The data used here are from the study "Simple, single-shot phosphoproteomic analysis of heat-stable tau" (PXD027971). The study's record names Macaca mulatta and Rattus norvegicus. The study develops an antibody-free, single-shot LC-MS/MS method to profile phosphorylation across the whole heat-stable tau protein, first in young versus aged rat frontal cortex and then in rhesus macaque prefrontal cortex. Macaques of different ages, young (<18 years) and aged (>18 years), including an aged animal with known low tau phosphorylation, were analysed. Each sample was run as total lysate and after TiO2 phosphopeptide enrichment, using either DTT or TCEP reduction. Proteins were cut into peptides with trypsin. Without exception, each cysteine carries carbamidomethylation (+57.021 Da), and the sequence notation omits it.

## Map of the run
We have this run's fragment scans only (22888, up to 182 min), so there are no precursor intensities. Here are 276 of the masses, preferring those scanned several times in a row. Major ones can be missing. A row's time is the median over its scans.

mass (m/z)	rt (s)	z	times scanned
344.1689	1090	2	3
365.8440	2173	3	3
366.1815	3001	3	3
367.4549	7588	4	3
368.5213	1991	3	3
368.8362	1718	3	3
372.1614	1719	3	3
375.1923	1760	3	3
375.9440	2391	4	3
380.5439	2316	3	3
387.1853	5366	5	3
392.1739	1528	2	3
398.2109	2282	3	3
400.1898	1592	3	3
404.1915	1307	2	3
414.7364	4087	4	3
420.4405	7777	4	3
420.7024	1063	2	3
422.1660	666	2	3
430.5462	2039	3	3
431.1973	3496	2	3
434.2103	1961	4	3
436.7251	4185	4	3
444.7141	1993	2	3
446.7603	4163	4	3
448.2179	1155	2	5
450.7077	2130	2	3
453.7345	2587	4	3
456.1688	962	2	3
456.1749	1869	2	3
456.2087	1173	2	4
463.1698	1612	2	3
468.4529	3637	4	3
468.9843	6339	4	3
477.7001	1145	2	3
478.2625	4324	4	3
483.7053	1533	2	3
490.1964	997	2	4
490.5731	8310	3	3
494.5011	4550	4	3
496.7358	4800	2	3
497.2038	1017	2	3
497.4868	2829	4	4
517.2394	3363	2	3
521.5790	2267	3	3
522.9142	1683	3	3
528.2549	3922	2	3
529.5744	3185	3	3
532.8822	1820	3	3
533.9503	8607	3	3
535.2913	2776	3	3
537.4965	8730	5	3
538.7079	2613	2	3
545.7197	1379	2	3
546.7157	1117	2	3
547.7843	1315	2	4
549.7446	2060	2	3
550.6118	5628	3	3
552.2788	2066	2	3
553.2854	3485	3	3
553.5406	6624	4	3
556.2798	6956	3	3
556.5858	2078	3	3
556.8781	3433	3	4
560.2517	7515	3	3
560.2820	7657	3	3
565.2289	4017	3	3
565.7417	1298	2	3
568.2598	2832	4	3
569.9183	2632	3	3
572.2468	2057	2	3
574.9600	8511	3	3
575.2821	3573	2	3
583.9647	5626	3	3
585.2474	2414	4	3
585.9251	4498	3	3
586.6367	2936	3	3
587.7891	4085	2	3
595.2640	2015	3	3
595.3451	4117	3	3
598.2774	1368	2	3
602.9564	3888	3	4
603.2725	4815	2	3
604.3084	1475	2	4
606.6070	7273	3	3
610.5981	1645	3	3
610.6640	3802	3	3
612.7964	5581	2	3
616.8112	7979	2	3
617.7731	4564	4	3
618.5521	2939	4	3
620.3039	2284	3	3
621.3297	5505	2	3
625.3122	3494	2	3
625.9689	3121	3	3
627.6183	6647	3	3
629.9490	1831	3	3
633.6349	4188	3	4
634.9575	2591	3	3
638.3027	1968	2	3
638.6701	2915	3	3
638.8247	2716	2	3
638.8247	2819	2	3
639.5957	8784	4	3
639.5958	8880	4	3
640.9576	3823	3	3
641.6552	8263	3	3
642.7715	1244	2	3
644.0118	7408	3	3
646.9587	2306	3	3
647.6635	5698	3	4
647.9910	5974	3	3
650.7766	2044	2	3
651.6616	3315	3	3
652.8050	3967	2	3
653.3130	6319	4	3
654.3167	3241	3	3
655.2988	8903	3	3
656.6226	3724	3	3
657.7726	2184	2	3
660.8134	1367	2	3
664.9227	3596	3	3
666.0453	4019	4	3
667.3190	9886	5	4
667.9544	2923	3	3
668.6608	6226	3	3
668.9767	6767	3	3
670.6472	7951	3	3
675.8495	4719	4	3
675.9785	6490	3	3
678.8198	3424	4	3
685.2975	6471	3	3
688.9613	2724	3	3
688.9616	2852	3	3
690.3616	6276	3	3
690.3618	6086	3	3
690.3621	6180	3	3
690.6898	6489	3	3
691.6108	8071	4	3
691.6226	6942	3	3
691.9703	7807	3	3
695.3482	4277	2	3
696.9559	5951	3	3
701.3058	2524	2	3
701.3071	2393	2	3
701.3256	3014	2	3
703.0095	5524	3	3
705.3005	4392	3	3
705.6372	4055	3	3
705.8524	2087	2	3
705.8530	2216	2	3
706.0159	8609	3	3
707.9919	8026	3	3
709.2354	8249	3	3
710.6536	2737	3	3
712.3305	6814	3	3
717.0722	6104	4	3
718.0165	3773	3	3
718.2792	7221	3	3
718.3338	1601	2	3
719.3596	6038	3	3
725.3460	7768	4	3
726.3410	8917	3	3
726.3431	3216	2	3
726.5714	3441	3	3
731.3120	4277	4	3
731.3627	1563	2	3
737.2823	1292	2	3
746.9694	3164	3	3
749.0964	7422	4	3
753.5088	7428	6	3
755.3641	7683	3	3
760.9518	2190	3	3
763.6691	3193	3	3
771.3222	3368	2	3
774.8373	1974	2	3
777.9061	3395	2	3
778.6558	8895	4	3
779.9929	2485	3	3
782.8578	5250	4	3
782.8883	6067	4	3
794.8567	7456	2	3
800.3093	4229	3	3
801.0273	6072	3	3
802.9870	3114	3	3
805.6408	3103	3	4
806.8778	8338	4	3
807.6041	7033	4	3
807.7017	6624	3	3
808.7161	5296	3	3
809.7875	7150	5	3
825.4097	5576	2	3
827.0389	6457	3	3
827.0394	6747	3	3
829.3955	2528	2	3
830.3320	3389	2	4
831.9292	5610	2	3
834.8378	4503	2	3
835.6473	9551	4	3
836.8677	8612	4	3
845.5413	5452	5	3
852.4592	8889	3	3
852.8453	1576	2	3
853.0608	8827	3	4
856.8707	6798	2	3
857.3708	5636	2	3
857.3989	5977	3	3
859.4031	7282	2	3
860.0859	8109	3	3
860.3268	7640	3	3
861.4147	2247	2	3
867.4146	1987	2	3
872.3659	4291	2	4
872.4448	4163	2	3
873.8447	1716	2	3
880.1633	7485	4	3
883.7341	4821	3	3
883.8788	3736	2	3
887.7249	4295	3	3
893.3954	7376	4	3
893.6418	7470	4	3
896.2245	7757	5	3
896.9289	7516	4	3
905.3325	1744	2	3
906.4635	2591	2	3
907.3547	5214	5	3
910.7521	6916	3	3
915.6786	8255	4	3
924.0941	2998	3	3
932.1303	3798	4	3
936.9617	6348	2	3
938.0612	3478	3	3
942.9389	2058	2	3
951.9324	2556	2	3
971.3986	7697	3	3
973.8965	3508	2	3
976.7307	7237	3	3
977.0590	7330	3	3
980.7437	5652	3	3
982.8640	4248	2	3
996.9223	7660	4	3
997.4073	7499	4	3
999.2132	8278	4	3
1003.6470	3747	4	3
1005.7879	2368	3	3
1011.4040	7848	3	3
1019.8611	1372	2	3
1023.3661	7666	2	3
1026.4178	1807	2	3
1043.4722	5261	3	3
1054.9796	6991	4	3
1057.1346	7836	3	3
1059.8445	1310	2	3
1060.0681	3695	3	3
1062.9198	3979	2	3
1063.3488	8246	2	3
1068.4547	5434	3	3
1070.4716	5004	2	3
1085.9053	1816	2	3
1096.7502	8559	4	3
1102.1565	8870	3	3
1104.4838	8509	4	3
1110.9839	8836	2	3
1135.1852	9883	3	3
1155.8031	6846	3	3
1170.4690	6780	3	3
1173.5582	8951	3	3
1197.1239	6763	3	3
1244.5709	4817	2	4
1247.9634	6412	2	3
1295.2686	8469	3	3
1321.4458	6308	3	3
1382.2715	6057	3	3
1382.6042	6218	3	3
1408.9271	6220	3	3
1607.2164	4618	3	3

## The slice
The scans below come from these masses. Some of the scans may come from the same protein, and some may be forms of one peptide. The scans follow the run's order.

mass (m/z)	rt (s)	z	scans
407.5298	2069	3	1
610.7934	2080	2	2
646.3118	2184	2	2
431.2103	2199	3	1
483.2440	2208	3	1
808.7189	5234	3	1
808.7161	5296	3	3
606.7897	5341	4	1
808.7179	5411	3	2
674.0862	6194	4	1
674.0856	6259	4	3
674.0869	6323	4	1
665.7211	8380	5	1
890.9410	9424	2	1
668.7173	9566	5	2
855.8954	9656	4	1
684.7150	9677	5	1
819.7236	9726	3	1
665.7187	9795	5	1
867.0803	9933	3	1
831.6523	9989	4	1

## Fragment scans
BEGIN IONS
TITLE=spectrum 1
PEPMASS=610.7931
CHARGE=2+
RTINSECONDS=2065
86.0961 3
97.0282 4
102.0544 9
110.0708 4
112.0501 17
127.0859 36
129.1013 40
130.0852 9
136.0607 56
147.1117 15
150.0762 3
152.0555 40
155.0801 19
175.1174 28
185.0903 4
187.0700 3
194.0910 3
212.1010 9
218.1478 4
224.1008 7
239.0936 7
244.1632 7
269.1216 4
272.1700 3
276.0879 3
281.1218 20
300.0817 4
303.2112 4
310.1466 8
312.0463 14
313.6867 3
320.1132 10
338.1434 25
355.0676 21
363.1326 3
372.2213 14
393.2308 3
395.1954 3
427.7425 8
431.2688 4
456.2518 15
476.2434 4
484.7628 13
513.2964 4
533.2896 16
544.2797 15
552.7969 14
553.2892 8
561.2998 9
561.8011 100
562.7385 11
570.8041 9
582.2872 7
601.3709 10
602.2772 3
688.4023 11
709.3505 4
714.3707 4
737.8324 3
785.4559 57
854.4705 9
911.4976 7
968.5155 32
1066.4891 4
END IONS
Peak identities: 175.1174 is y1, 303.2112 is y2, 431.2688 is y3, 601.3709 is y5, 688.4023 is y6, 785.4559 is y7, 393.2308 is y7 2+, 1066.4891 is y10, 155.0801 is b2, 212.1010 is b3, 269.1216 is b4, 854.4705 is y8-H3PO4, 427.7425 is y8-H3PO4 2+, 911.4976 is y9-H3PO4, 456.2518 is y9-H3PO4 2+, 968.5155 is y10-H3PO4, 484.7628 is y10-H3PO4 2+, 533.2896 is y11-H3PO4 2+, 194.0910 is b3-H2O, 338.1434 is b5-H3PO4, 127.0859 is a2, 561.8011 is parent-H3PO4 2+, 602.2772 is parent-NH3 2+, 185.0903 is int. PS, 86.0961 is immonium L/I
Putative IDs:
1. GPGGS[Phospho]PSGLQKR: 99%
From: Protein phosphatase 1 regulatory subunit 14A (Ppp1r14a, Q99MC0, Rattus norvegicus)

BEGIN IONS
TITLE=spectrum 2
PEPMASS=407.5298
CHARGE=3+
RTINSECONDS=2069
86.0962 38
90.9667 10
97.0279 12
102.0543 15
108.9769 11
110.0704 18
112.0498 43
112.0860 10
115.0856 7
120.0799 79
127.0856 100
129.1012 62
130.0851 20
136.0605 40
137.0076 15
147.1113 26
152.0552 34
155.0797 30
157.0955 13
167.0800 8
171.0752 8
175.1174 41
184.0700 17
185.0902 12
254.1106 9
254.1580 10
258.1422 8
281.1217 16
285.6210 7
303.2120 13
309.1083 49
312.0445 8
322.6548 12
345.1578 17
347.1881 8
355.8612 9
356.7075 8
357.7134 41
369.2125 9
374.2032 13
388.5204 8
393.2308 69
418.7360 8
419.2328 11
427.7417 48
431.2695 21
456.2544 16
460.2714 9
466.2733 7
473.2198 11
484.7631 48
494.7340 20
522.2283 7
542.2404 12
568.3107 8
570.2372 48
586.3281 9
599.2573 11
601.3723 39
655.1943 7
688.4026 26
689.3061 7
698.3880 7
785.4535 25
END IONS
Same neutral mass as scan 1, in a different charge state and at about the same time. The peaks in common include that scan's b2, y1, y2, y3, y5, y6, y7 and y7 2+.
Peak identities: 175.1174 is y1, 303.2120 is y2, 431.2695 is y3, 601.3723 is y5, 688.4026 is y6, 785.4535 is y7, 393.2308 is y7 2+, 388.5204 is y11 3+, 155.0797 is b2, 427.7417 is y8-H3PO4 2+, 456.2544 is y9-H3PO4 2+, 484.7631 is y10-H3PO4 2+, 522.2283 is b7-H3PO4, 127.0856 is a2, 258.1422 is int. SGL, 86.0962 is immonium L/I, 112.0860 is immonium R-NH3
Putative IDs:
1. GPGGS[Phospho]PSGLQKR: 99%
From: Protein phosphatase 1 regulatory subunit 14A (Ppp1r14a, Q99MC0, Rattus norvegicus)

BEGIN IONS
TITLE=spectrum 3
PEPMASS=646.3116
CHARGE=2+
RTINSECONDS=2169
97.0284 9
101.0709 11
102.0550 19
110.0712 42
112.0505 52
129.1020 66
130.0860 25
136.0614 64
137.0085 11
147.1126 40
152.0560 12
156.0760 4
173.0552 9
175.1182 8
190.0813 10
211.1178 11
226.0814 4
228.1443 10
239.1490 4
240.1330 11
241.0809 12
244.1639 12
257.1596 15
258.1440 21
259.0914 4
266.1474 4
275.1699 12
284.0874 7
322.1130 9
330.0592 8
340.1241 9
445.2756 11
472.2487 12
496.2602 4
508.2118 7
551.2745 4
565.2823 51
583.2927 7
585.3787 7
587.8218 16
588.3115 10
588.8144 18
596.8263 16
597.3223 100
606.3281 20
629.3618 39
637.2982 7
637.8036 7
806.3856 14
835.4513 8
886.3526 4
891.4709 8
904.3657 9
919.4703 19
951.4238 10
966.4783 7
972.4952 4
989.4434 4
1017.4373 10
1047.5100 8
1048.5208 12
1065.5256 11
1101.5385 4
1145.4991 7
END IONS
Peak identities: 147.1126 is y1, 275.1699 is y2, 445.2756 is y4, 629.3618 is y6, 228.1443 is b2, 496.2602 is b6, 904.3657 is b10, 1017.4373 is b11, 1145.4991 is b12, 129.1020 is y1-H2O, 130.0860 is y1-NH3, 257.1596 is y2-H2O, 258.1440 is y2-NH3, 989.4434 is y10-H2O, 211.1178 is b2-NH3, 565.2823 is b7-H3PO4, 806.3856 is b10-H3PO4, 886.3526 is b10-H2O, 919.4703 is b11-H3PO4, 597.3223 is parent-H3PO4 2+, 637.2982 is parent-H2O 2+, 637.8036 is parent-NH3 2+, 101.0709 is immonium Q
Putative IDs:
1. ARGPGGS[Phospho]PSGLQK: 98%
From: Protein phosphatase 1 regulatory subunit 14A (Ppp1r14a, Q99MC0, Rattus norvegicus)

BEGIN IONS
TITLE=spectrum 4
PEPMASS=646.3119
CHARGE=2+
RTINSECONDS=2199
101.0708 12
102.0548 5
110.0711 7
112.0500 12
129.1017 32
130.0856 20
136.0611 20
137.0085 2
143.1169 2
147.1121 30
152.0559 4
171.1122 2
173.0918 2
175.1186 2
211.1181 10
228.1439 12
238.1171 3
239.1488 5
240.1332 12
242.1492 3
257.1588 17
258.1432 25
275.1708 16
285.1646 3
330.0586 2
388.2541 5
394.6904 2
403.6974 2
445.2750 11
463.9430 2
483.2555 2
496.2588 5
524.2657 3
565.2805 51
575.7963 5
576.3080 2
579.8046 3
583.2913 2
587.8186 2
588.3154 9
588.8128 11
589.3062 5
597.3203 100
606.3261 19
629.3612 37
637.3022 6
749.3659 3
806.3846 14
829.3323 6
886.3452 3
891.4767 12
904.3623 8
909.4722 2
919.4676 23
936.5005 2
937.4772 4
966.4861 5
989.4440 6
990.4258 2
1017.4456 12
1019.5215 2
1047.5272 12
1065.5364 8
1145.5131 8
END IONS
The same precursor as scan 3. The peaks in common include scan 3's b6, b10, b11, b12, y1, y2, y4 and y6.
Peak identities: 147.1121 is y1, 275.1708 is y2, 388.2541 is y3, 445.2750 is y4, 629.3612 is y6, 228.1439 is b2, 285.1646 is b3, 496.2588 is b6, 904.3623 is b10, 1017.4456 is b11, 1145.5131 is b12, 129.1017 is y1-H2O, 130.0856 is y1-NH3, 257.1588 is y2-H2O, 258.1432 is y2-NH3, 909.4722 is y10-H3PO4, 989.4440 is y10-H2O, 990.4258 is y10-NH3, 966.4861 is y11-H3PO4, 211.1181 is b2-NH3, 565.2805 is b7-H3PO4, 749.3659 is b9-H3PO4, 829.3323 is b9-H2O, 806.3846 is b10-H3PO4, 886.3452 is b10-H2O, 403.6974 is b10-H3PO4 2+, 919.4676 is b11-H3PO4, 1047.5272 is b12-H3PO4, 524.2657 is b12-H3PO4 2+, 597.3203 is parent-H3PO4 2+, 637.3022 is parent-H2O 2+, 143.1169 is int. GL-CO, 171.1122 is int. GL, 242.1492 is int. LQ, 483.2555 is int. PSGLQ, 101.0708 is immonium Q
Putative IDs:
1. ARGPGGS[Phospho]PSGLQK: 99%
From: Protein phosphatase 1 regulatory subunit 14A (Ppp1r14a, Q99MC0, Rattus norvegicus)

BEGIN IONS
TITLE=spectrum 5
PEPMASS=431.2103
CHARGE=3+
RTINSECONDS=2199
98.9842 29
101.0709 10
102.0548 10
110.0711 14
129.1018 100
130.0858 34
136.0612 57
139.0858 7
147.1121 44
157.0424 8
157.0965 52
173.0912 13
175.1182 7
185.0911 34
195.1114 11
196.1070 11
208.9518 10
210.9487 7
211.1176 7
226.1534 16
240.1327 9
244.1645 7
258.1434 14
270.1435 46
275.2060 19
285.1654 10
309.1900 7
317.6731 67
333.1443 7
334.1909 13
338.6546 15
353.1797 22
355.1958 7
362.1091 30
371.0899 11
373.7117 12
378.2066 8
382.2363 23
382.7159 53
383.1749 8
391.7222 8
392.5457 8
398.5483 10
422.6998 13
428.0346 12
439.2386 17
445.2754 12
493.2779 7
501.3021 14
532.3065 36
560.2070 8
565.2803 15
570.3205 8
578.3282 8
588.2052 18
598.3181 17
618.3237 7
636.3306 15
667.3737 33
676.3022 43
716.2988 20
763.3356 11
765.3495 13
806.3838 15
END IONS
The same neutral mass as scan 4, in a different charge state and at about the same time. Recurring here: scan 4's b3, y1 and y4.
Peak identities: 147.1121 is y1, 445.2754 is y4, 532.3065 is y5, 285.1654 is b3, 439.2386 is b5, 129.1018 is y1-H2O, 130.0858 is y1-NH3, 258.1434 is y2-NH3, 378.2066 is y8-H3PO4 2+, 211.1176 is b2-NH3, 565.2803 is b7-H3PO4, 806.3838 is b10-H3PO4, 398.5483 is parent-H3PO4 3+, 101.0709 is immonium Q
Putative IDs:
1. ARGPGGS[Phospho]PSGLQK: 99%
From: Protein phosphatase 1 regulatory subunit 14A (Ppp1r14a, Q99MC0, Rattus norvegicus)

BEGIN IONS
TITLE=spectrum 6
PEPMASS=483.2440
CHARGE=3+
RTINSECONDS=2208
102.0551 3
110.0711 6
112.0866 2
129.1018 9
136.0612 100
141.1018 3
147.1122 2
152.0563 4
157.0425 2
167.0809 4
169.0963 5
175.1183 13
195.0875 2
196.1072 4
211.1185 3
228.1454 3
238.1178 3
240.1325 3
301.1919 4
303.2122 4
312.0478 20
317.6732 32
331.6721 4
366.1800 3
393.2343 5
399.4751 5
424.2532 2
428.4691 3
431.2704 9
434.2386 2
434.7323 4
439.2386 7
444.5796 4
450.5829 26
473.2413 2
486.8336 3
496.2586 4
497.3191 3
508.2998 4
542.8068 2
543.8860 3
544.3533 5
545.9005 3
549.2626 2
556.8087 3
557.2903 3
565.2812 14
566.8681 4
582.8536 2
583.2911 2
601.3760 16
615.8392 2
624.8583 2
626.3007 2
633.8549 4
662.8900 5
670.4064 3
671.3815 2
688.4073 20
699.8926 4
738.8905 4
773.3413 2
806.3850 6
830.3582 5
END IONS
Compared with scan 4, the neutral mass is about 156.10 Da heavier. Shared peaks include that scan's b2 and b6. Shifted by that mass: scan 4's y1 to 303.2122 (y2 here), y2 to 431.2704 (y3 here), y3 to 544.3533 (y4 here), y4 to 601.3760 (y5 here).
Peak identities: 175.1183 is y1, 303.2122 is y2, 431.2704 is y3, 544.3533 is y4, 601.3760 is y5, 301.1919 is y5 2+, 688.4073 is y6, 393.2343 is y7 2+, 228.1454 is b2, 439.2386 is b5, 496.2586 is b6, 671.3815 is y6-NH3, 211.1185 is b2-NH3, 565.2812 is b7-H3PO4, 331.6721 is b8-H3PO4 2+, 806.3850 is b10-H3PO4, 450.5829 is parent-H3PO4 3+, 112.0866 is immonium R-NH3
Putative IDs:
1. ARGPGGS[Phospho]PSGLQKR: 99%
From: Protein phosphatase 1 regulatory subunit 14A (Ppp1r14a, Q99MC0, Rattus norvegicus)

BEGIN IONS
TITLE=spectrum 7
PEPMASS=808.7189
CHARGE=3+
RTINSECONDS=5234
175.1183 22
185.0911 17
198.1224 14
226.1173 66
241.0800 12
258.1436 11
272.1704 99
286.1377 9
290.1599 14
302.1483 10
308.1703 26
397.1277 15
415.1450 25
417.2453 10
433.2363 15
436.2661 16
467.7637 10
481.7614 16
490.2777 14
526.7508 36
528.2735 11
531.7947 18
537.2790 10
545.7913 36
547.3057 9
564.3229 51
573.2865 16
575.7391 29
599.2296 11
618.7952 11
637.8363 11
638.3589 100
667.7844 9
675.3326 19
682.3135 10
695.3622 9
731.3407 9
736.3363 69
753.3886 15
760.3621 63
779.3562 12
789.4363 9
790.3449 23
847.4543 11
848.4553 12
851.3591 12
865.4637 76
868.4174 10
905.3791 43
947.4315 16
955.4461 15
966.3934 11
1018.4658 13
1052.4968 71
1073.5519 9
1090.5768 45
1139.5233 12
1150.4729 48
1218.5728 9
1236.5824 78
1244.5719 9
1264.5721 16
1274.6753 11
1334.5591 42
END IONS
Peak identities: 175.1183 is y1, 272.1704 is y2, 736.3363 is y6, 851.3591 is y7, 966.3934 is y8, 1150.4729 is y10, 575.7391 is y10 2+, 1334.5591 is y12, 667.7844 is y12 2+, 308.1703 is b3, 436.2661 is b4, 564.3229 is b5, 865.4637 is b8, 433.2363 is b8 2+, 481.7614 is b9 2+, 1090.5768 is b10, 545.7913 is b10 2+, 637.8363 is b12 2+, 638.3589 is y6-H3PO4, 753.3886 is y7-H3PO4, 868.4174 is y8-H3PO4, 955.4461 is y9-H3PO4, 1052.4968 is y10-H3PO4, 526.7508 is y10-H3PO4 2+, 1139.5233 is y11-H3PO4, 1236.5824 is y12-H3PO4, 618.7952 is y12-H3PO4 2+, 290.1599 is b3-H2O, 847.4543 is b8-H2O, 1073.5519 is b10-NH3, 537.2790 is b10-NH3 2+, 185.0911 is int. PS, 198.1224 is int. QP-CO, 226.1173 is int. QP, 302.1483 is int. PGF, 415.1450 is int. PSDD, 599.2296 is int. PSPSDD, 848.4553 is b8-H2O isotope
Putative IDs:
1. GLHKQPGFPQPSPSDDPSLS[Phospho]PR: 90%
2. GLHKQPGFPQPSPSDDPS[Phospho]LSPR: 10%
From: Protein phosphatase 1 regulatory subunit 14A (Ppp1r14a, Q99MC0, Rattus norvegicus)

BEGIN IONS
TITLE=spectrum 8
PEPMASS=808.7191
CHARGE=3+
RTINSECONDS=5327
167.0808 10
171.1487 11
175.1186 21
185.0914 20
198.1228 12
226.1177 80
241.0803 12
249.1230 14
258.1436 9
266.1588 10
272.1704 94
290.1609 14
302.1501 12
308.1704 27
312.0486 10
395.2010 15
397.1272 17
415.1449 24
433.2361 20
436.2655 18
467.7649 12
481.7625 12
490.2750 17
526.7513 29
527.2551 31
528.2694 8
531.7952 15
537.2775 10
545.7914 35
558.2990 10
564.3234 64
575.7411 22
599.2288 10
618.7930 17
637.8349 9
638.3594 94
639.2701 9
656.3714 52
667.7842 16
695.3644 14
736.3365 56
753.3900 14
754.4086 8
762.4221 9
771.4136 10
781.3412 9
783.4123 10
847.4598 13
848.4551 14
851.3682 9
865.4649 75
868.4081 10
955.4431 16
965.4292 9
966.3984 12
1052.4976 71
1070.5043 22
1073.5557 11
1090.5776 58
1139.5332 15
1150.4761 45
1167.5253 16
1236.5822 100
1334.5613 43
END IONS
Same precursor as scan 7, but 2 min later. Shared peaks include scan 7's y2, y6, y7, y8, y10, y10 2+, y12 and y12 2+.
Peak identities: 175.1186 is y1, 272.1704 is y2, 736.3365 is y6, 851.3682 is y7, 966.3984 is y8, 1150.4761 is y10, 575.7411 is y10 2+, 1334.5613 is y12, 667.7842 is y12 2+, 308.1704 is b3, 436.2655 is b4, 564.3234 is b5, 865.4649 is b8, 433.2361 is b8 2+, 481.7625 is b9 2+, 1090.5776 is b10, 545.7914 is b10 2+, 637.8349 is b12 2+, 638.3594 is y6-H3PO4, 753.3900 is y7-H3PO4, 868.4081 is y8-H3PO4, 955.4431 is y9-H3PO4, 1052.4976 is y10-H3PO4, 526.7513 is y10-H3PO4 2+, 1139.5332 is y11-H3PO4, 1236.5822 is y12-H3PO4, 618.7930 is y12-H3PO4 2+, 290.1609 is b3-H2O, 847.4598 is b8-H2O, 1073.5557 is b10-NH3, 537.2775 is b10-NH3 2+, 167.0808 is int. PS-H2O, 185.0914 is int. PS, 198.1228 is int. QP-CO, 226.1177 is int. QP, 266.1588 is int. HK, 302.1501 is int. PGF, 415.1449 is int. PSDD, 599.2288 is int. PSPSDD, 527.2551 is y10-H3PO4 2+ isotope
Putative IDs:
1. GLHKQPGFPQPSPSDDPSLS[Phospho]PR: 90%
2. GLHKQPGFPQPSPSDDPS[Phospho]LSPR: 10%
From: Protein phosphatase 1 regulatory subunit 14A (Ppp1r14a, Q99MC0, Rattus norvegicus)

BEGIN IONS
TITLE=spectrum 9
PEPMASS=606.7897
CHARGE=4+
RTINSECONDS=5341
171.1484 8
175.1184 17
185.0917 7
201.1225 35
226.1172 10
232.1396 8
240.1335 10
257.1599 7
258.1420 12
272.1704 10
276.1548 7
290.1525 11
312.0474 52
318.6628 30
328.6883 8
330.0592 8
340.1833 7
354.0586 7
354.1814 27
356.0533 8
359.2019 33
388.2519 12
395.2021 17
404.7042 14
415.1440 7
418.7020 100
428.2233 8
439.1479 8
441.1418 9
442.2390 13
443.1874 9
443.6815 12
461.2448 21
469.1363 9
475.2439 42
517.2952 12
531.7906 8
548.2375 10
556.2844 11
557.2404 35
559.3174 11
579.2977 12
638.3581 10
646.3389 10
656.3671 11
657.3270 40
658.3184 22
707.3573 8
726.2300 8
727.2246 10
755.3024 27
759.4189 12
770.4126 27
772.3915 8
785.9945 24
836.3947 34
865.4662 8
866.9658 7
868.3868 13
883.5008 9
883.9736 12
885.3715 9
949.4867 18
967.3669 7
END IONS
The same neutral mass as scan 7, in a different charge state, but 2 min later. A modification may sit on another residue here, which would move the fragments between the two sites. Recurring here: scan 7's b8, y1 and y2.
Peak identities: 175.1184 is y1, 272.1704 is y2, 359.2019 is y3, 559.3174 is y5, 656.3671 is y6, 328.6883 is y6 2+, 240.1335 is b7 3+, 865.4662 is b8, 638.3581 is y6-H2O
Putative IDs:
1. GLHKQPGFPQPS[Phospho]PSDDPSLSPR: 70%
2. GLHKQPGFPQPSPS[Phospho]DDPSLSPR: 15%
From: Protein phosphatase 1 regulatory subunit 14A (Ppp1r14a, Q99MC0, Rattus norvegicus)

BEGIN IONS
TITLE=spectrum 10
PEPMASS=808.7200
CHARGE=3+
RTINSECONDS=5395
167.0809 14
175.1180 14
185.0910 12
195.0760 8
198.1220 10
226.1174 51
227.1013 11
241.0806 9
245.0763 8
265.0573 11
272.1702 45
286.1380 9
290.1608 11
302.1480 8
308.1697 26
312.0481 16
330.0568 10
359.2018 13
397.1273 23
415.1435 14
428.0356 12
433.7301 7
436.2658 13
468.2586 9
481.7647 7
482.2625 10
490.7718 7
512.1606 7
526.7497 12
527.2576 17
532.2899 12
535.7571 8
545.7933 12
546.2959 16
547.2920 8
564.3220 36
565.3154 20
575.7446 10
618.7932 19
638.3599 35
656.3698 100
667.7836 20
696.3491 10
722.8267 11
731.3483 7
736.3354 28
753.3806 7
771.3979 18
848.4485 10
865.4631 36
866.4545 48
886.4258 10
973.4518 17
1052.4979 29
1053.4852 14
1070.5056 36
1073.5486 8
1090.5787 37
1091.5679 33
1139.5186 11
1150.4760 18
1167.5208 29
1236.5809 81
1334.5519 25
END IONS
The same precursor as scan 8. A modification may sit on another residue here, which would move the fragments between the two sites. Shared peaks include scan 8's b8, b9 2+, b10, b10 2+, y1, y2, y12 and y12 2+.
Peak identities: 175.1180 is y1, 272.1702 is y2, 359.2018 is y3, 656.3698 is y6, 771.3979 is y7, 886.4258 is y8, 973.4518 is y9, 1070.5056 is y10, 535.7571 is y10 2+, 1334.5519 is y12, 667.7836 is y12 2+, 308.1697 is b3, 436.2658 is b4, 564.3220 is b5, 865.4631 is b8, 481.7647 is b9 2+, 1090.5787 is b10, 545.7933 is b10 2+, 638.3599 is y6-H2O, 753.3806 is y7-H2O, 1052.4979 is y10-H2O, 1053.4852 is y10-NH3, 526.7497 is y10-H2O 2+, 1139.5186 is y11-H3PO4, 1236.5809 is y12-H3PO4, 618.7932 is y12-H3PO4 2+, 731.3483 is y14-H3PO4 2+, 290.1608 is b3-H2O, 547.2920 is b5-NH3, 1073.5486 is b10-NH3, 167.0809 is int. PS-H2O, 185.0910 is int. PS, 198.1220 is int. QP-CO, 226.1174 is int. QP, 265.0573 is int. PS[Phospho], 302.1480 is int. PGF, 415.1435 is int. PSDD, 482.2625 is int. PSLSP, 527.2576 is int. PGFPQ
Putative IDs:
1. GLHKQPGFPQPS[Phospho]PSDDPSLSPR: 98%
From: Protein phosphatase 1 regulatory subunit 14A (Ppp1r14a, Q99MC0, Rattus norvegicus)

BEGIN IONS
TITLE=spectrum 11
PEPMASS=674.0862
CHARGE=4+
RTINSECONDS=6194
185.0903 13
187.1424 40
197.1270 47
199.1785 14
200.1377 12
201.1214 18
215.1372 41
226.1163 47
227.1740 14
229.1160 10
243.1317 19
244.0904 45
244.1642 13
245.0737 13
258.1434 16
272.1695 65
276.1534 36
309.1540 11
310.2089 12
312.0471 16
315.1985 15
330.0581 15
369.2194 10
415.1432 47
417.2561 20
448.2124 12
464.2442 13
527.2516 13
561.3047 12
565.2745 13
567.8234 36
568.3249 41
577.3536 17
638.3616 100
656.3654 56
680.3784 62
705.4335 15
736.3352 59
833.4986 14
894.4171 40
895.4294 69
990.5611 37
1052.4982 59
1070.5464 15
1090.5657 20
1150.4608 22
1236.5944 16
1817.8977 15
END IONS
Relative to scan 10, the neutral mass is about 269.18 Da heavier. Shared peaks include that scan's y2. Shifted by that mass, divided by the ion's charge: scan 10's b3 to 577.3536 (b5 here), b4 to 705.4335 (b6 here), b5 to 833.4986 (b7 here), b10 2+ to 680.3784 (b12 2+ here).
Peak identities: 272.1695 is y2, 736.3352 is y6, 1150.4608 is y10, 577.3536 is b5, 705.4335 is b6, 833.4986 is b7, 417.2561 is b7 2+, 567.8234 is b10 2+, 680.3784 is b12 2+, 638.3616 is y6-H3PO4, 1052.4982 is y10-H3PO4, 1236.5944 is y12-H3PO4, 415.1432 is int. PSDD, 568.3249 is b10 2+ isotope
Putative IDs:
1. LRGLHKQPGFPQPSPSDDPSLS[Phospho]PR: 80%
2. LRGLHKQPGFPQPSPSDDPS[Phospho]LSPR: 5%
From: Protein phosphatase 1 regulatory subunit 14A (Ppp1r14a, Q99MC0, Rattus norvegicus)

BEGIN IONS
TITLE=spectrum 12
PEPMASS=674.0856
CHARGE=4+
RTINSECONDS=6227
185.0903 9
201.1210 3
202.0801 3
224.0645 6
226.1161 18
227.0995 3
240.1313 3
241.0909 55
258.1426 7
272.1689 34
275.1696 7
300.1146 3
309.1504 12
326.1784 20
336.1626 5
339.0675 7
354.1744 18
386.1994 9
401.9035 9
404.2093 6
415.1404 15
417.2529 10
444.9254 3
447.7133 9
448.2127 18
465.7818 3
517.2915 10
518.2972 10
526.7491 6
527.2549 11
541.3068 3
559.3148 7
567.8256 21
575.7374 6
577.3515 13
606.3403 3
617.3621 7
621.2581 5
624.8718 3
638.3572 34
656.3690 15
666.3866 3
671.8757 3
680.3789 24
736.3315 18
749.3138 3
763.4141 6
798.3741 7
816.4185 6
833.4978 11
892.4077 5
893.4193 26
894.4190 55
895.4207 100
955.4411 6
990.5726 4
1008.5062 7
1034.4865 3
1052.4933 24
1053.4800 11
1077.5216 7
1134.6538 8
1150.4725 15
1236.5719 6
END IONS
Peak identities: 272.1689 is y2, 559.3148 is y5, 656.3690 is y6, 386.1994 is y7 2+, 1150.4725 is y10, 575.7374 is y10 2+, 577.3515 is b5, 833.4978 is b7, 417.2529 is b7 2+, 465.7818 is b8 2+, 567.8256 is b10 2+, 680.3789 is b12 2+, 541.3068 is y5-H2O, 638.3572 is y6-H2O, 955.4411 is y9-H3PO4, 1052.4933 is y10-H3PO4, 526.7491 is y10-H3PO4 2+, 1236.5719 is y12-H3PO4, 763.4141 is b14-H2O 2+, 300.1146 is int. DPS, 415.1404 is int. DDPS, 527.2549 is int. PGFPQ
Putative IDs:
1. LRGLHKQPGFPQPSPS[Phospho]DDPSLSPR: 45%
2. LRGLHKQPGFPQPSPSDDPSLS[Phospho]PR: 35%
3. LRGLHKQPGFPQPSPSDDPS[Phospho]LSPR: 5%
From: Protein phosphatase 1 regulatory subunit 14A (Ppp1r14a, Q99MC0, Rattus norvegicus)

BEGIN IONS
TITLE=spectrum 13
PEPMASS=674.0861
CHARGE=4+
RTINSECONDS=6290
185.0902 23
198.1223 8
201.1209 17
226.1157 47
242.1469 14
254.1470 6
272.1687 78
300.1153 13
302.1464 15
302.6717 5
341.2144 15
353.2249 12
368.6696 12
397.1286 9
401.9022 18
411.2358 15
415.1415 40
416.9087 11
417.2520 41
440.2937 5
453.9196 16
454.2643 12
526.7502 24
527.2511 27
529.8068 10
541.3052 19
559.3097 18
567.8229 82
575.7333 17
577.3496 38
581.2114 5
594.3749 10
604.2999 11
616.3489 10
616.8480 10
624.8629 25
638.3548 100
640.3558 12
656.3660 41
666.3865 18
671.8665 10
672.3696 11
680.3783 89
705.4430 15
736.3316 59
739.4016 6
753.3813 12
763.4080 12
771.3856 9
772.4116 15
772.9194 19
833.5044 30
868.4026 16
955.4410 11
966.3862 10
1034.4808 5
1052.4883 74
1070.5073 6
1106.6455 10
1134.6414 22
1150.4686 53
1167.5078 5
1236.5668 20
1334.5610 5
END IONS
Against scan 10, this peptide measures about 269.18 Da heavier. Recurring here: that scan's y2 and y12. Moved by the same mass, divided by the ion's charge: that scan's b3 to 577.3496 (b5 here), b4 to 705.4430 (b6 here), b5 to 833.5044 (b7 here), b8 to 1134.6414 (b10 here), b9 2+ to 616.3489 (b11 2+ here).
Peak identities: 272.1687 is y2, 736.3316 is y6, 368.6696 is y6 2+, 966.3862 is y8, 1150.4686 is y10, 575.7333 is y10 2+, 1334.5610 is y12, 440.2937 is b4, 577.3496 is b5, 705.4430 is b6, 353.2249 is b6 2+, 833.5044 is b7, 417.2520 is b7 2+, 1134.6414 is b10, 567.8229 is b10 2+, 616.3489 is b11 2+, 411.2358 is b11 3+, 680.3783 is b12 2+, 453.9196 is b12 3+, 772.4116 is b14 2+, 541.3052 is y5-H3PO4, 638.3548 is y6-H3PO4, 753.3813 is y7-H3PO4, 868.4026 is y8-H3PO4, 955.4410 is y9-H3PO4, 1052.4883 is y10-H3PO4, 526.7502 is y10-H3PO4 2+, 1236.5668 is y12-H3PO4, 559.3097 is b10-NH3 2+, 671.8665 is b12-NH3 2+, 763.4080 is b14-H2O 2+, 1106.6455 is a10, 185.0902 is int. PS, 198.1223 is int. QP-CO, 201.1209 is int. SL, 226.1157 is int. QP, 300.1153 is int. PSD, 302.1464 is int. PGF, 415.1415 is int. PSDD, 527.2511 is y10-H3PO4 2+ isotope, 616.8480 is b11 2+ isotope, 672.3696 is b12-NH3 2+ isotope, 772.9194 is b14 2+ isotope
Putative IDs:
1. LRGLHKQPGFPQPSPSDDPSLS[Phospho]PR: 95%
From: Protein phosphatase 1 regulatory subunit 14A (Ppp1r14a, Q99MC0, Rattus norvegicus)

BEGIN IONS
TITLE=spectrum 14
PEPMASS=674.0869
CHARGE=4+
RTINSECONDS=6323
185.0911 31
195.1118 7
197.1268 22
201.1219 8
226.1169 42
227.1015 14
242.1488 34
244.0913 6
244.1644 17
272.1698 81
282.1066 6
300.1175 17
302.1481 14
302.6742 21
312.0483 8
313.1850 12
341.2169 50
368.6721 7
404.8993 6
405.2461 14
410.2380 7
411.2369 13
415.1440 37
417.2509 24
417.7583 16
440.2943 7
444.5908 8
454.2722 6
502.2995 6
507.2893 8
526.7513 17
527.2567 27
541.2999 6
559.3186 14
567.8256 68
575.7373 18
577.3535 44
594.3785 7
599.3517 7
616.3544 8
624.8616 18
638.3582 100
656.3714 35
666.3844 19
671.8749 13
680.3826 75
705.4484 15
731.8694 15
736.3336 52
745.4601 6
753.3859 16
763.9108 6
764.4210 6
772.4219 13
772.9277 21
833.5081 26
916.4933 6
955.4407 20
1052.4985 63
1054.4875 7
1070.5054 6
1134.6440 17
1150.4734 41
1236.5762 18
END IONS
The same precursor as scan 13. Shared peaks include that scan's b11 3+, b12 2+, b14 2+, y2, y6, y6 2+, y10 and y10 2+.
Peak identities: 272.1698 is y2, 736.3336 is y6, 368.6721 is y6 2+, 1150.4734 is y10, 575.7373 is y10 2+, 440.2943 is b4, 577.3535 is b5, 705.4484 is b6, 833.5081 is b7, 417.2509 is b7 2+, 1134.6440 is b10, 567.8256 is b10 2+, 616.3544 is b11 2+, 411.2369 is b11 3+, 680.3826 is b12 2+, 772.4219 is b14 2+, 454.2722 is y4-H3PO4, 541.2999 is y5-H3PO4, 638.3582 is y6-H3PO4, 753.3859 is y7-H3PO4, 955.4407 is y9-H3PO4, 1052.4985 is y10-H3PO4, 526.7513 is y10-H3PO4 2+, 1236.5762 is y12-H3PO4, 559.3186 is b10-NH3 2+, 671.8749 is b12-NH3 2+, 763.9108 is b14-NH3 2+, 185.0911 is int. PS, 201.1219 is int. SL, 226.1169 is int. QP, 282.1066 is int. PSD-H2O, 300.1175 is int. PSD, 302.1481 is int. PGF, 415.1440 is int. PSDD, 527.2567 is int. PGFPQ, 772.9277 is b14 2+ isotope
Putative IDs:
1. LRGLHKQPGFPQPSPSDDPSLS[Phospho]PR: 95%
From: Protein phosphatase 1 regulatory subunit 14A (Ppp1r14a, Q99MC0, Rattus norvegicus)

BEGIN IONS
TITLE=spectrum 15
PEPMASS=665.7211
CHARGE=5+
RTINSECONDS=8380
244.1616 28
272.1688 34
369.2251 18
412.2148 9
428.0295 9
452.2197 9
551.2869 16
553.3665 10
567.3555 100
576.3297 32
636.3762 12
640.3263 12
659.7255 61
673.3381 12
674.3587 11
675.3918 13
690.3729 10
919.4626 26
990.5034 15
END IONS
Peak identities: 576.3297 is y6, 675.3918 is y7, 919.4626 is y9, 990.5034 is y10, 452.2197 is b4, 551.2869 is b5
Putative IDs:
1. HLSNVSSTGSIDMVDS[Phospho]PQLATLADEVSASLAK isolated at M+1: 25%
2. HLSNVSS[Phospho]TGSIDMVDSPQLATLADEVSASLAK isolated at M+1: 10%
3. HLSNVSSTGS[Phospho]IDMVDSPQLATLADEVSASLAK isolated at M+1: 10%
4. HLSNVS[Phospho]STGSIDMVDSPQLATLADEVSASLAK isolated at M+1: 10%
5. other: 45%
From: Microtubule-associated protein tau (MAPT, P57786, Macaca mulatta), if the peptide is right

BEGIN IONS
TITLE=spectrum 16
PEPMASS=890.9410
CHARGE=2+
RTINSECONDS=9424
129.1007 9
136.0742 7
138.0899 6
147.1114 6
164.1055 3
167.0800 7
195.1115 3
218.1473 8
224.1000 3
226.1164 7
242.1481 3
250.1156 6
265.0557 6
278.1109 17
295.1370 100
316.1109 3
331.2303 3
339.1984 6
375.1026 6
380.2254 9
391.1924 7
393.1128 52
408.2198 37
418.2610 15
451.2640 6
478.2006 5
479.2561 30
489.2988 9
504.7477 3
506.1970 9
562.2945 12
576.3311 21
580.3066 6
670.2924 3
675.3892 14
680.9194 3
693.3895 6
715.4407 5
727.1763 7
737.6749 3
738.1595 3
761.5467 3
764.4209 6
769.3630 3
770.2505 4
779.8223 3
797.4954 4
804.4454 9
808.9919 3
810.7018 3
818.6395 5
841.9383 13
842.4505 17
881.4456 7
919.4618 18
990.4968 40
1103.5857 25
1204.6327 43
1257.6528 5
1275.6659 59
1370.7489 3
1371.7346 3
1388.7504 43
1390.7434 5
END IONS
Peak identities: 147.1114 is y1, 218.1473 is y2, 331.2303 is y3, 418.2610 is y4, 489.2988 is y5, 576.3311 is y6, 675.3892 is y7, 804.4454 is y8, 919.4618 is y9, 990.4968 is y10, 1103.5857 is y11, 1204.6327 is y12, 1275.6659 is y13, 1388.7504 is y14, 265.0557 is b2, 393.1128 is b3, 506.1970 is b4, 129.1007 is y1-H2O, 1257.6528 is y13-H2O, 1370.7489 is y14-H2O, 1371.7346 is y14-NH3, 167.0800 is b2-H3PO4, 295.1370 is b3-H3PO4, 375.1026 is b3-H2O, 408.2198 is b4-H3PO4, 479.2561 is b5-H3PO4, 580.3066 is b6-H3PO4, 693.3895 is b7-H3PO4, 764.4209 is b8-H3PO4, 478.2006 is a4, 841.9383 is parent-H3PO4 2+, 226.1164 is int. PQ, 242.1481 is int. QL, 316.1109 is int. ADE, 339.1984 is int. PQL
Putative IDs:
1. S[Phospho]PQLATLADEVSASLAK: 99%
From: Microtubule-associated protein tau (MAPT, P57786, Macaca mulatta)

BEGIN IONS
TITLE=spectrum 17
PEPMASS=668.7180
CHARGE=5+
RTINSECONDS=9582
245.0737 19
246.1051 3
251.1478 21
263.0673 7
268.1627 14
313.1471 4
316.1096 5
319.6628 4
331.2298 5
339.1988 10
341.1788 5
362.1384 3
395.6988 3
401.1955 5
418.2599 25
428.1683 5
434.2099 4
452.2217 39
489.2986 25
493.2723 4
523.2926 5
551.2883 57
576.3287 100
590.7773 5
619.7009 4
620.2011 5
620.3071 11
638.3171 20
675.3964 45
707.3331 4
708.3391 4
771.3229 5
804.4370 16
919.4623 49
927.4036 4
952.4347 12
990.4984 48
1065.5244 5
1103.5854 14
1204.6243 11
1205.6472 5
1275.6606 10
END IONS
Peak identities: 331.2298 is y3, 418.2599 is y4, 489.2986 is y5, 576.3287 is y6, 675.3964 is y7, 804.4370 is y8, 919.4623 is y9, 990.4984 is y10, 1103.5854 is y11, 1204.6243 is y12, 1275.6606 is y13, 251.1478 is b2, 452.2217 is b4, 551.2883 is b5, 638.3171 is b6, 319.6628 is b6 2+, 434.2099 is b4-H2O, 620.3071 is b6-H2O, 707.3331 is b7-H3PO4, 952.4347 is b10-H3PO4, 1065.5244 is b11-H3PO4, 590.7773 is b12-H3PO4 2+, 927.4036 is b18-H3PO4 2+, 523.2926 is a5, 245.0737 is int. DE, 246.1051 is int. TGS, 263.0673 is int. DM[Oxidation], 313.1471 is int. SPQ, 316.1096 is int. ADE, 339.1988 is int. PQL, 401.1955 is int. TLAD
Putative IDs:
1. HLSNVSS[Phospho]TGSIDM[Oxidation]VDSPQLATLADEVSASLAK: 40%
2. HLSNVSSTGS[Phospho]IDM[Oxidation]VDSPQLATLADEVSASLAK: 25%
3. HLSNVSST[Phospho]GSIDM[Oxidation]VDSPQLATLADEVSASLAK: 25%
4. HLSNVSSTGSIDM[Oxidation]VDS[Phospho]PQLATLADEVSASLAK: 10%
From: Microtubule-associated protein tau (MAPT, P57786, Macaca mulatta)

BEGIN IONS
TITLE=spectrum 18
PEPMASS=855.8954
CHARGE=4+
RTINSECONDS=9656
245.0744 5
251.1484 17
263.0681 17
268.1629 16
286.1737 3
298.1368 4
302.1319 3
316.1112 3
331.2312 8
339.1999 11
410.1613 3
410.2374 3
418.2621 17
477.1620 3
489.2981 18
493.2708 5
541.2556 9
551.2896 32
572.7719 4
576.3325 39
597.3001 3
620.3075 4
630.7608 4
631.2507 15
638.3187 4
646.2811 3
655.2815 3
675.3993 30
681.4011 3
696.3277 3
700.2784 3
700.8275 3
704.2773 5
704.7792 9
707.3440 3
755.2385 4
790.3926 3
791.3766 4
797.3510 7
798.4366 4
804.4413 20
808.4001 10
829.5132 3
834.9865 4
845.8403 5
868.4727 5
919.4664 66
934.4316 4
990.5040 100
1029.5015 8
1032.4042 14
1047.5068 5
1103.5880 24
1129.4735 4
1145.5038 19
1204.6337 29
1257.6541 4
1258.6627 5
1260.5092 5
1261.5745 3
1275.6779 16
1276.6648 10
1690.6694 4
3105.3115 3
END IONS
Peak identities: 331.2312 is y3, 418.2621 is y4, 489.2981 is y5, 576.3325 is y6, 675.3993 is y7, 804.4413 is y8, 919.4664 is y9, 990.5040 is y10, 1103.5880 is y11, 1204.6337 is y12, 1275.6779 is y13, 251.1484 is b2, 551.2896 is b5, 638.3187 is b6, 1257.6541 is y13-H2O, 798.4366 is y16-H2O 2+, 620.3075 is b6-H2O, 707.3440 is b7-H3PO4, 1032.4042 is b10-H3PO4, 1260.5092 is b12-H3PO4, 630.7608 is b12-H3PO4 2+, 704.2773 is b13-H3PO4 2+, 245.0744 is int. DE, 263.0681 is int. DM[Oxidation], 268.1629 is int. LAT-H2O, 286.1737 is int. LAT, 302.1319 is int. VDS, 316.1112 is int. ADE, 339.1999 is int. PQL, 410.2374 is int. PQLA, 477.1620 is int. DM[Oxidation]VD, 704.7792 is b13-H3PO4 2+ isotope, 1258.6627 is y13-H2O isotope
Putative IDs:
1. HLSNVSS[Phospho]TGS[Phospho]IDM[Oxidation]VDSPQLATLADEVSASLAK isolated at M+1: 45%
2. HLSNVSST[Phospho]GS[Phospho]IDM[Oxidation]VDSPQLATLADEVSASLAK isolated at M+1: 25%
3. HLSNVS[Phospho]STGS[Phospho]IDM[Oxidation]VDSPQLATLADEVSASLAK isolated at M+1: 10%
4. HLSNVSS[Phospho]T[Phospho]GSIDM[Oxidation]VDSPQLATLADEVSASLAK isolated at M+1: 10%
From: Microtubule-associated protein tau (MAPT, P57786, Macaca mulatta)

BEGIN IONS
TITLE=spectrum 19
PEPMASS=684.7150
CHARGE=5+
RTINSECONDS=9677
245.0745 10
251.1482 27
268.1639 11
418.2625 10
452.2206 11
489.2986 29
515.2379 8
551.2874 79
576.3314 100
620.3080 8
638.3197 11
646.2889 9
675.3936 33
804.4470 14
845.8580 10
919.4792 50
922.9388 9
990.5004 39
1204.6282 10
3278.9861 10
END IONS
Peak identities: 418.2625 is y4, 489.2986 is y5, 576.3314 is y6, 675.3936 is y7, 804.4470 is y8, 990.5004 is y10, 1204.6282 is y12, 251.1482 is b2, 452.2206 is b4, 551.2874 is b5, 638.3197 is b6, 620.3080 is b6-H2O, 245.0745 is int. DE
Putative IDs:
1. HLSNVSS[Phospho]TGSIDM[Oxidation]VDS[Phospho]PQLATLADEVSASLAK: 30%
2. HLSNVSSTGS[Phospho]IDM[Oxidation]VDS[Phospho]PQLATLADEVSASLAK: 20%
3. HLSNVSST[Phospho]GSIDM[Oxidation]VDS[Phospho]PQLATLADEVSASLAK: 15%
4. HLSNVSS[Phospho]TGS[Phospho]IDM[Oxidation]VDSPQLATLADEVSASLAK: 5%
5. other: 30%
From: Microtubule-associated protein tau (MAPT, P57786, Macaca mulatta), if the peptide is right

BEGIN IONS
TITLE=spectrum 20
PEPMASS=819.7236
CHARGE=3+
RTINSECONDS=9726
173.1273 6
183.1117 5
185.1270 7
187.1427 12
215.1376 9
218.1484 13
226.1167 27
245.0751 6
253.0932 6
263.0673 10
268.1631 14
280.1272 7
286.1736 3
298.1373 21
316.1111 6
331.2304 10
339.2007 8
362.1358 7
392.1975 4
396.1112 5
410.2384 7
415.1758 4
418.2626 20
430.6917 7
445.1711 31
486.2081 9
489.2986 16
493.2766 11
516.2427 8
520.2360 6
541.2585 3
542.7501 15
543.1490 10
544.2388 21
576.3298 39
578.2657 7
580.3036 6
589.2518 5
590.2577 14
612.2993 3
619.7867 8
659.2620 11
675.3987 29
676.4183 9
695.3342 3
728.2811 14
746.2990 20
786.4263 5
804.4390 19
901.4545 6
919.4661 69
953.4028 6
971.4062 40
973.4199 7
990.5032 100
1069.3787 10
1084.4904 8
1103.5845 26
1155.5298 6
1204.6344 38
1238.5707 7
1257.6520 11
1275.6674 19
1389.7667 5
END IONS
Against scan 16, this peptide measures about 676.28 Da heavier. Shared peaks include that scan's y6, y7, y8, y9, y10, y11, y12 and y13. Shifted by that mass: that scan's b3 to 1069.3787 (b9 here).
Peak identities: 218.1484 is y2, 331.2304 is y3, 418.2626 is y4, 489.2986 is y5, 576.3298 is y6, 675.3987 is y7, 804.4390 is y8, 919.4661 is y9, 990.5032 is y10, 1103.5845 is y11, 1204.6344 is y12, 1275.6674 is y13, 396.1112 is b3, 543.1490 is b4, 1069.3787 is b9, 786.4263 is y8-H2O, 901.4545 is y9-H2O, 1257.6520 is y13-H2O, 183.1117 is b2-H3PO4, 298.1373 is b3-H3PO4, 445.1711 is b4-H3PO4, 544.2388 is b5-H3PO4, 659.2620 is b6-H3PO4, 746.2990 is b7-H3PO4, 971.4062 is b9-H3PO4, 1084.4904 is b10-H3PO4, 1155.5298 is b11-H3PO4, 253.0932 is a2, 185.1270 is int. LA, 187.1427 is int. TL-CO, 215.1376 is int. TL, 226.1167 is int. PQ, 245.0751 is int. DE, 263.0673 is int. DM[Oxidation], 268.1631 is int. LAT-H2O, 286.1736 is int. LAT, 316.1111 is int. ADE, 339.2007 is int. PQL, 362.1358 is int. DM[Oxidation]V, 410.2384 is int. PQLA, 415.1758 is int. ADEV
Putative IDs:
1. S[Phospho]IDM[Oxidation]VDSPQLATLADEVSASLAK: 99%
From: Microtubule-associated protein tau (MAPT, P57786, Macaca mulatta)

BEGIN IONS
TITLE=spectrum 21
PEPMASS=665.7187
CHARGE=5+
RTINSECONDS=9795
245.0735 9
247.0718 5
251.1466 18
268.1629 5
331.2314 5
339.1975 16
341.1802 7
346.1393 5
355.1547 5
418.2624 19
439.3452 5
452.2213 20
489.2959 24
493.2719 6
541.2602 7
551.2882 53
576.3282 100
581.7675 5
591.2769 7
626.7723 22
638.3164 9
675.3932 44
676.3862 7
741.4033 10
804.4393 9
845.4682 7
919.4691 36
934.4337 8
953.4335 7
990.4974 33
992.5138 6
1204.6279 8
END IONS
Peak identities: 331.2314 is y3, 418.2624 is y4, 489.2959 is y5, 576.3282 is y6, 675.3932 is y7, 804.4393 is y8, 919.4691 is y9, 990.4974 is y10, 1204.6279 is y12, 251.1466 is b2, 452.2213 is b4, 551.2882 is b5, 638.3164 is b6, 953.4335 is b10-NH3, 591.2769 is b12-NH3 2+, 245.0735 is int. DE, 247.0718 is int. DM, 339.1975 is int. PQL, 346.1393 is int. DMV
Putative IDs:
1. HLSNVSSTGSIDMVDS[Phospho]PQLATLADEVSASLAK isolated at M+1: 35%
2. HLSNVSS[Phospho]TGSIDMVDSPQLATLADEVSASLAK isolated at M+1: 20%
3. HLSNVSSTGS[Phospho]IDMVDSPQLATLADEVSASLAK isolated at M+1: 15%
4. HLSNVSST[Phospho]GSIDMVDSPQLATLADEVSASLAK isolated at M+1: 10%
5. other: 20%
From: Microtubule-associated protein tau (MAPT, P57786, Macaca mulatta)

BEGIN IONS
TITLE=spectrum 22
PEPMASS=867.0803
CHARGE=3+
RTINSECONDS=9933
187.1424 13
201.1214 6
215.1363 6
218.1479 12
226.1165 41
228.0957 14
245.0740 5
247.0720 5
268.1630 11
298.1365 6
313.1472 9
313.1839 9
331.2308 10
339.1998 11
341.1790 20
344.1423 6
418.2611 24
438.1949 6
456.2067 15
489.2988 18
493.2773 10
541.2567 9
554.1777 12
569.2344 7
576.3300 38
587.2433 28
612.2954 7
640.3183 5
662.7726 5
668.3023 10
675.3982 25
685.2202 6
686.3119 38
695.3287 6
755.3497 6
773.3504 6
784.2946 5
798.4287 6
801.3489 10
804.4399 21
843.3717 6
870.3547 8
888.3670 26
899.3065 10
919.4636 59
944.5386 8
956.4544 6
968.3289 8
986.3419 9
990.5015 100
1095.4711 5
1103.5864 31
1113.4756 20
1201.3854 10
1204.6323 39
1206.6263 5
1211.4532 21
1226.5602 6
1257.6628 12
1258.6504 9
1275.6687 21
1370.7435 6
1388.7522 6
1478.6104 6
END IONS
Relative to scan 16, this peptide measures about 818.35 Da heavier. Shared peaks include scan 16's y7, y8, y9, y10, y11, y12, y13 and y14. Shifted by that mass: that scan's b3 to 1211.4532 (b11 here).
Peak identities: 218.1479 is y2, 331.2308 is y3, 418.2611 is y4, 489.2988 is y5, 576.3300 is y6, 675.3982 is y7, 804.4399 is y8, 919.4636 is y9, 990.5015 is y10, 1103.5864 is y11, 1204.6323 is y12, 1275.6687 is y13, 1388.7522 is y14, 554.1777 is b5, 685.2202 is b6, 784.2946 is b7, 899.3065 is b8, 986.3419 is b9, 1211.4532 is b11, 201.1214 is y2-NH3, 1257.6628 is y13-H2O, 1258.6504 is y13-NH3, 1370.7435 is y14-H2O, 798.4287 is y16-H2O 2+, 228.0957 is b3-H3PO4, 341.1790 is b4-H3PO4, 456.2067 is b5-H3PO4, 587.2433 is b6-H3PO4, 686.3119 is b7-H3PO4, 888.3670 is b9-H3PO4, 968.3289 is b9-H2O, 1113.4756 is b11-H3PO4, 1226.5602 is b12-H3PO4, 1478.6104 is b14-H2O, 187.1424 is int. TL-CO, 215.1363 is int. TL, 226.1165 is int. PQ, 245.0740 is int. DE, 247.0720 is int. DM, 313.1472 is int. SPQ, 313.1839 is int. QLA, 339.1998 is int. PQL, 344.1423 is int. DEV
Putative IDs:
1. TGS[Phospho]IDMVDSPQLATLADEVSASLAK: 65%
2. T[Phospho]GSIDMVDSPQLATLADEVSASLAK: 30%
From: Microtubule-associated protein tau (MAPT, P57786, Macaca mulatta)

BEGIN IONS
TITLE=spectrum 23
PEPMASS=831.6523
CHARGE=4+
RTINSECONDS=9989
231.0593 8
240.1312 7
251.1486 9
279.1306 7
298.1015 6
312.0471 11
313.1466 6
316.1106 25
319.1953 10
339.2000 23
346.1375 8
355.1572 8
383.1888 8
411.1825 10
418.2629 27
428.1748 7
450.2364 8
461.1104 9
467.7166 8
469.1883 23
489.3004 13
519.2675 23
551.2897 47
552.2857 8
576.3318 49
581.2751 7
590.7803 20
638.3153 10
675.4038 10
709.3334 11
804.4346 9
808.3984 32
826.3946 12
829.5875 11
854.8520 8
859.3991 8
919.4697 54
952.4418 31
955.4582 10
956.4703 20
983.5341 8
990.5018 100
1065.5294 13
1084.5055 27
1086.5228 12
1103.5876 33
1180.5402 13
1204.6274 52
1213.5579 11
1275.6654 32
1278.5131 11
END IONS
Compared with scan 16, the neutral mass is about 1542.71 Da heavier. Recurring here: scan 16's y6, y7, y8, y9, y10, y11, y12 and y13.
Peak identities: 418.2629 is y4, 489.3004 is y5, 576.3318 is y6, 675.4038 is y7, 804.4346 is y8, 919.4697 is y9, 990.5018 is y10, 1103.5876 is y11, 552.2857 is y11 2+, 1204.6274 is y12, 1275.6654 is y13, 251.1486 is b2, 551.2897 is b5, 638.3153 is b6, 826.3946 is b8, 1278.5131 is b12, 808.3984 is b8-H2O, 952.4418 is b10-H3PO4, 1065.5294 is b11-H3PO4, 1180.5402 is b12-H3PO4, 590.7803 is b12-H3PO4 2+, 298.1015 is int. ADE-H2O, 313.1466 is int. SPQ, 316.1106 is int. ADE, 339.2000 is int. PQL, 428.1748 is int. DSPQ
Putative IDs:
1. HLSNVSSTGS[Phospho]IDMVDSPQLATLADEVSASLAK: 75%
2. HLSNVSS[Phospho]TGSIDMVDSPQLATLADEVSASLAK: 10%
3. HLSNVSSTGSIDMVDS[Phospho]PQLATLADEVSASLAK: 10%
From: Microtubule-associated protein tau (MAPT, P57786, Macaca mulatta)

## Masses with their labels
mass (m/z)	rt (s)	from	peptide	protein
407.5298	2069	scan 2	GPGGS[Phospho]PSGLQKR	Ppp1r14a
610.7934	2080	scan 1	GPGGS[Phospho]PSGLQKR	Ppp1r14a
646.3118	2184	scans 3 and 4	ARGPGGS[Phospho]PSGLQK	Ppp1r14a
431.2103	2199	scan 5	ARGPGGS[Phospho]PSGLQK	Ppp1r14a
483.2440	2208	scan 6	ARGPGGS[Phospho]PSGLQKR	Ppp1r14a
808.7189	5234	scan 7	GLHKQPGFPQPSPSDDPSLS[Phospho]PR (site uncertain)	Ppp1r14a
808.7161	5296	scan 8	GLHKQPGFPQPSPSDDPSLS[Phospho]PR (site uncertain)	Ppp1r14a
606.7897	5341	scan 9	GLHKQPGFPQPS[Phospho]PSDDPSLSPR (site uncertain)	Ppp1r14a
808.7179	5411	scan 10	GLHKQPGFPQPS[Phospho]PSDDPSLSPR	Ppp1r14a
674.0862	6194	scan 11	LRGLHKQPGFPQPSPSDDPSLS[Phospho]PR (site uncertain)	Ppp1r14a
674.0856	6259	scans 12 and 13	LRGLHKQPGFPQPSPSDDPSLS[Phospho]PR	Ppp1r14a
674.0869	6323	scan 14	LRGLHKQPGFPQPSPSDDPSLS[Phospho]PR	Ppp1r14a
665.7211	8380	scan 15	HLSNVSSTGSIDMVDS[Phospho]PQLATLADEVSASLAK isolated at M+1 (only a guess)	MAPT, if the peptide is right
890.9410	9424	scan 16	S[Phospho]PQLATLADEVSASLAK	MAPT
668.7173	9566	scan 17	HLSNVSS[Phospho]TGSIDM[Oxidation]VDSPQLATLADEVSASLAK (site uncertain)	MAPT
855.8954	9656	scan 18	HLSNVSS[Phospho]TGS[Phospho]IDM[Oxidation]VDSPQLATLADEVSASLAK isolated at M+1 (site uncertain)	MAPT
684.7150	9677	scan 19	HLSNVSS[Phospho]TGSIDM[Oxidation]VDS[Phospho]PQLATLADEVSASLAK (only a guess)	MAPT, if the peptide is right
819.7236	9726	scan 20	S[Phospho]IDM[Oxidation]VDSPQLATLADEVSASLAK	MAPT
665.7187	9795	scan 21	HLSNVSSTGSIDMVDS[Phospho]PQLATLADEVSASLAK isolated at M+1 (site uncertain)	MAPT
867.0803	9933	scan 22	TGS[Phospho]IDMVDSPQLATLADEVSASLAK (site uncertain)	MAPT
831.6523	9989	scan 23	HLSNVSSTGS[Phospho]IDMVDSPQLATLADEVSASLAK (site uncertain)	MAPT

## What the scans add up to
- Scans 1, 2, 3, 4, 5, 6, 7, 8, 9, 10, 11, 12, 13 and 14: 5 peptides of Protein phosphatase 1 regulatory subunit 14A (Ppp1r14a, Q99MC0, Rattus norvegicus). These scans cover residues 20-33 and 115-138 of its 147 residues.
- Scans 16, 17, 18, 20, 21, 22 and 23: 4 peptides of Microtubule-associated protein tau (MAPT, P57786, Macaca mulatta). These scans cover residues 425-456 of its 459 residues. Scans 15 and 19 may belong here too.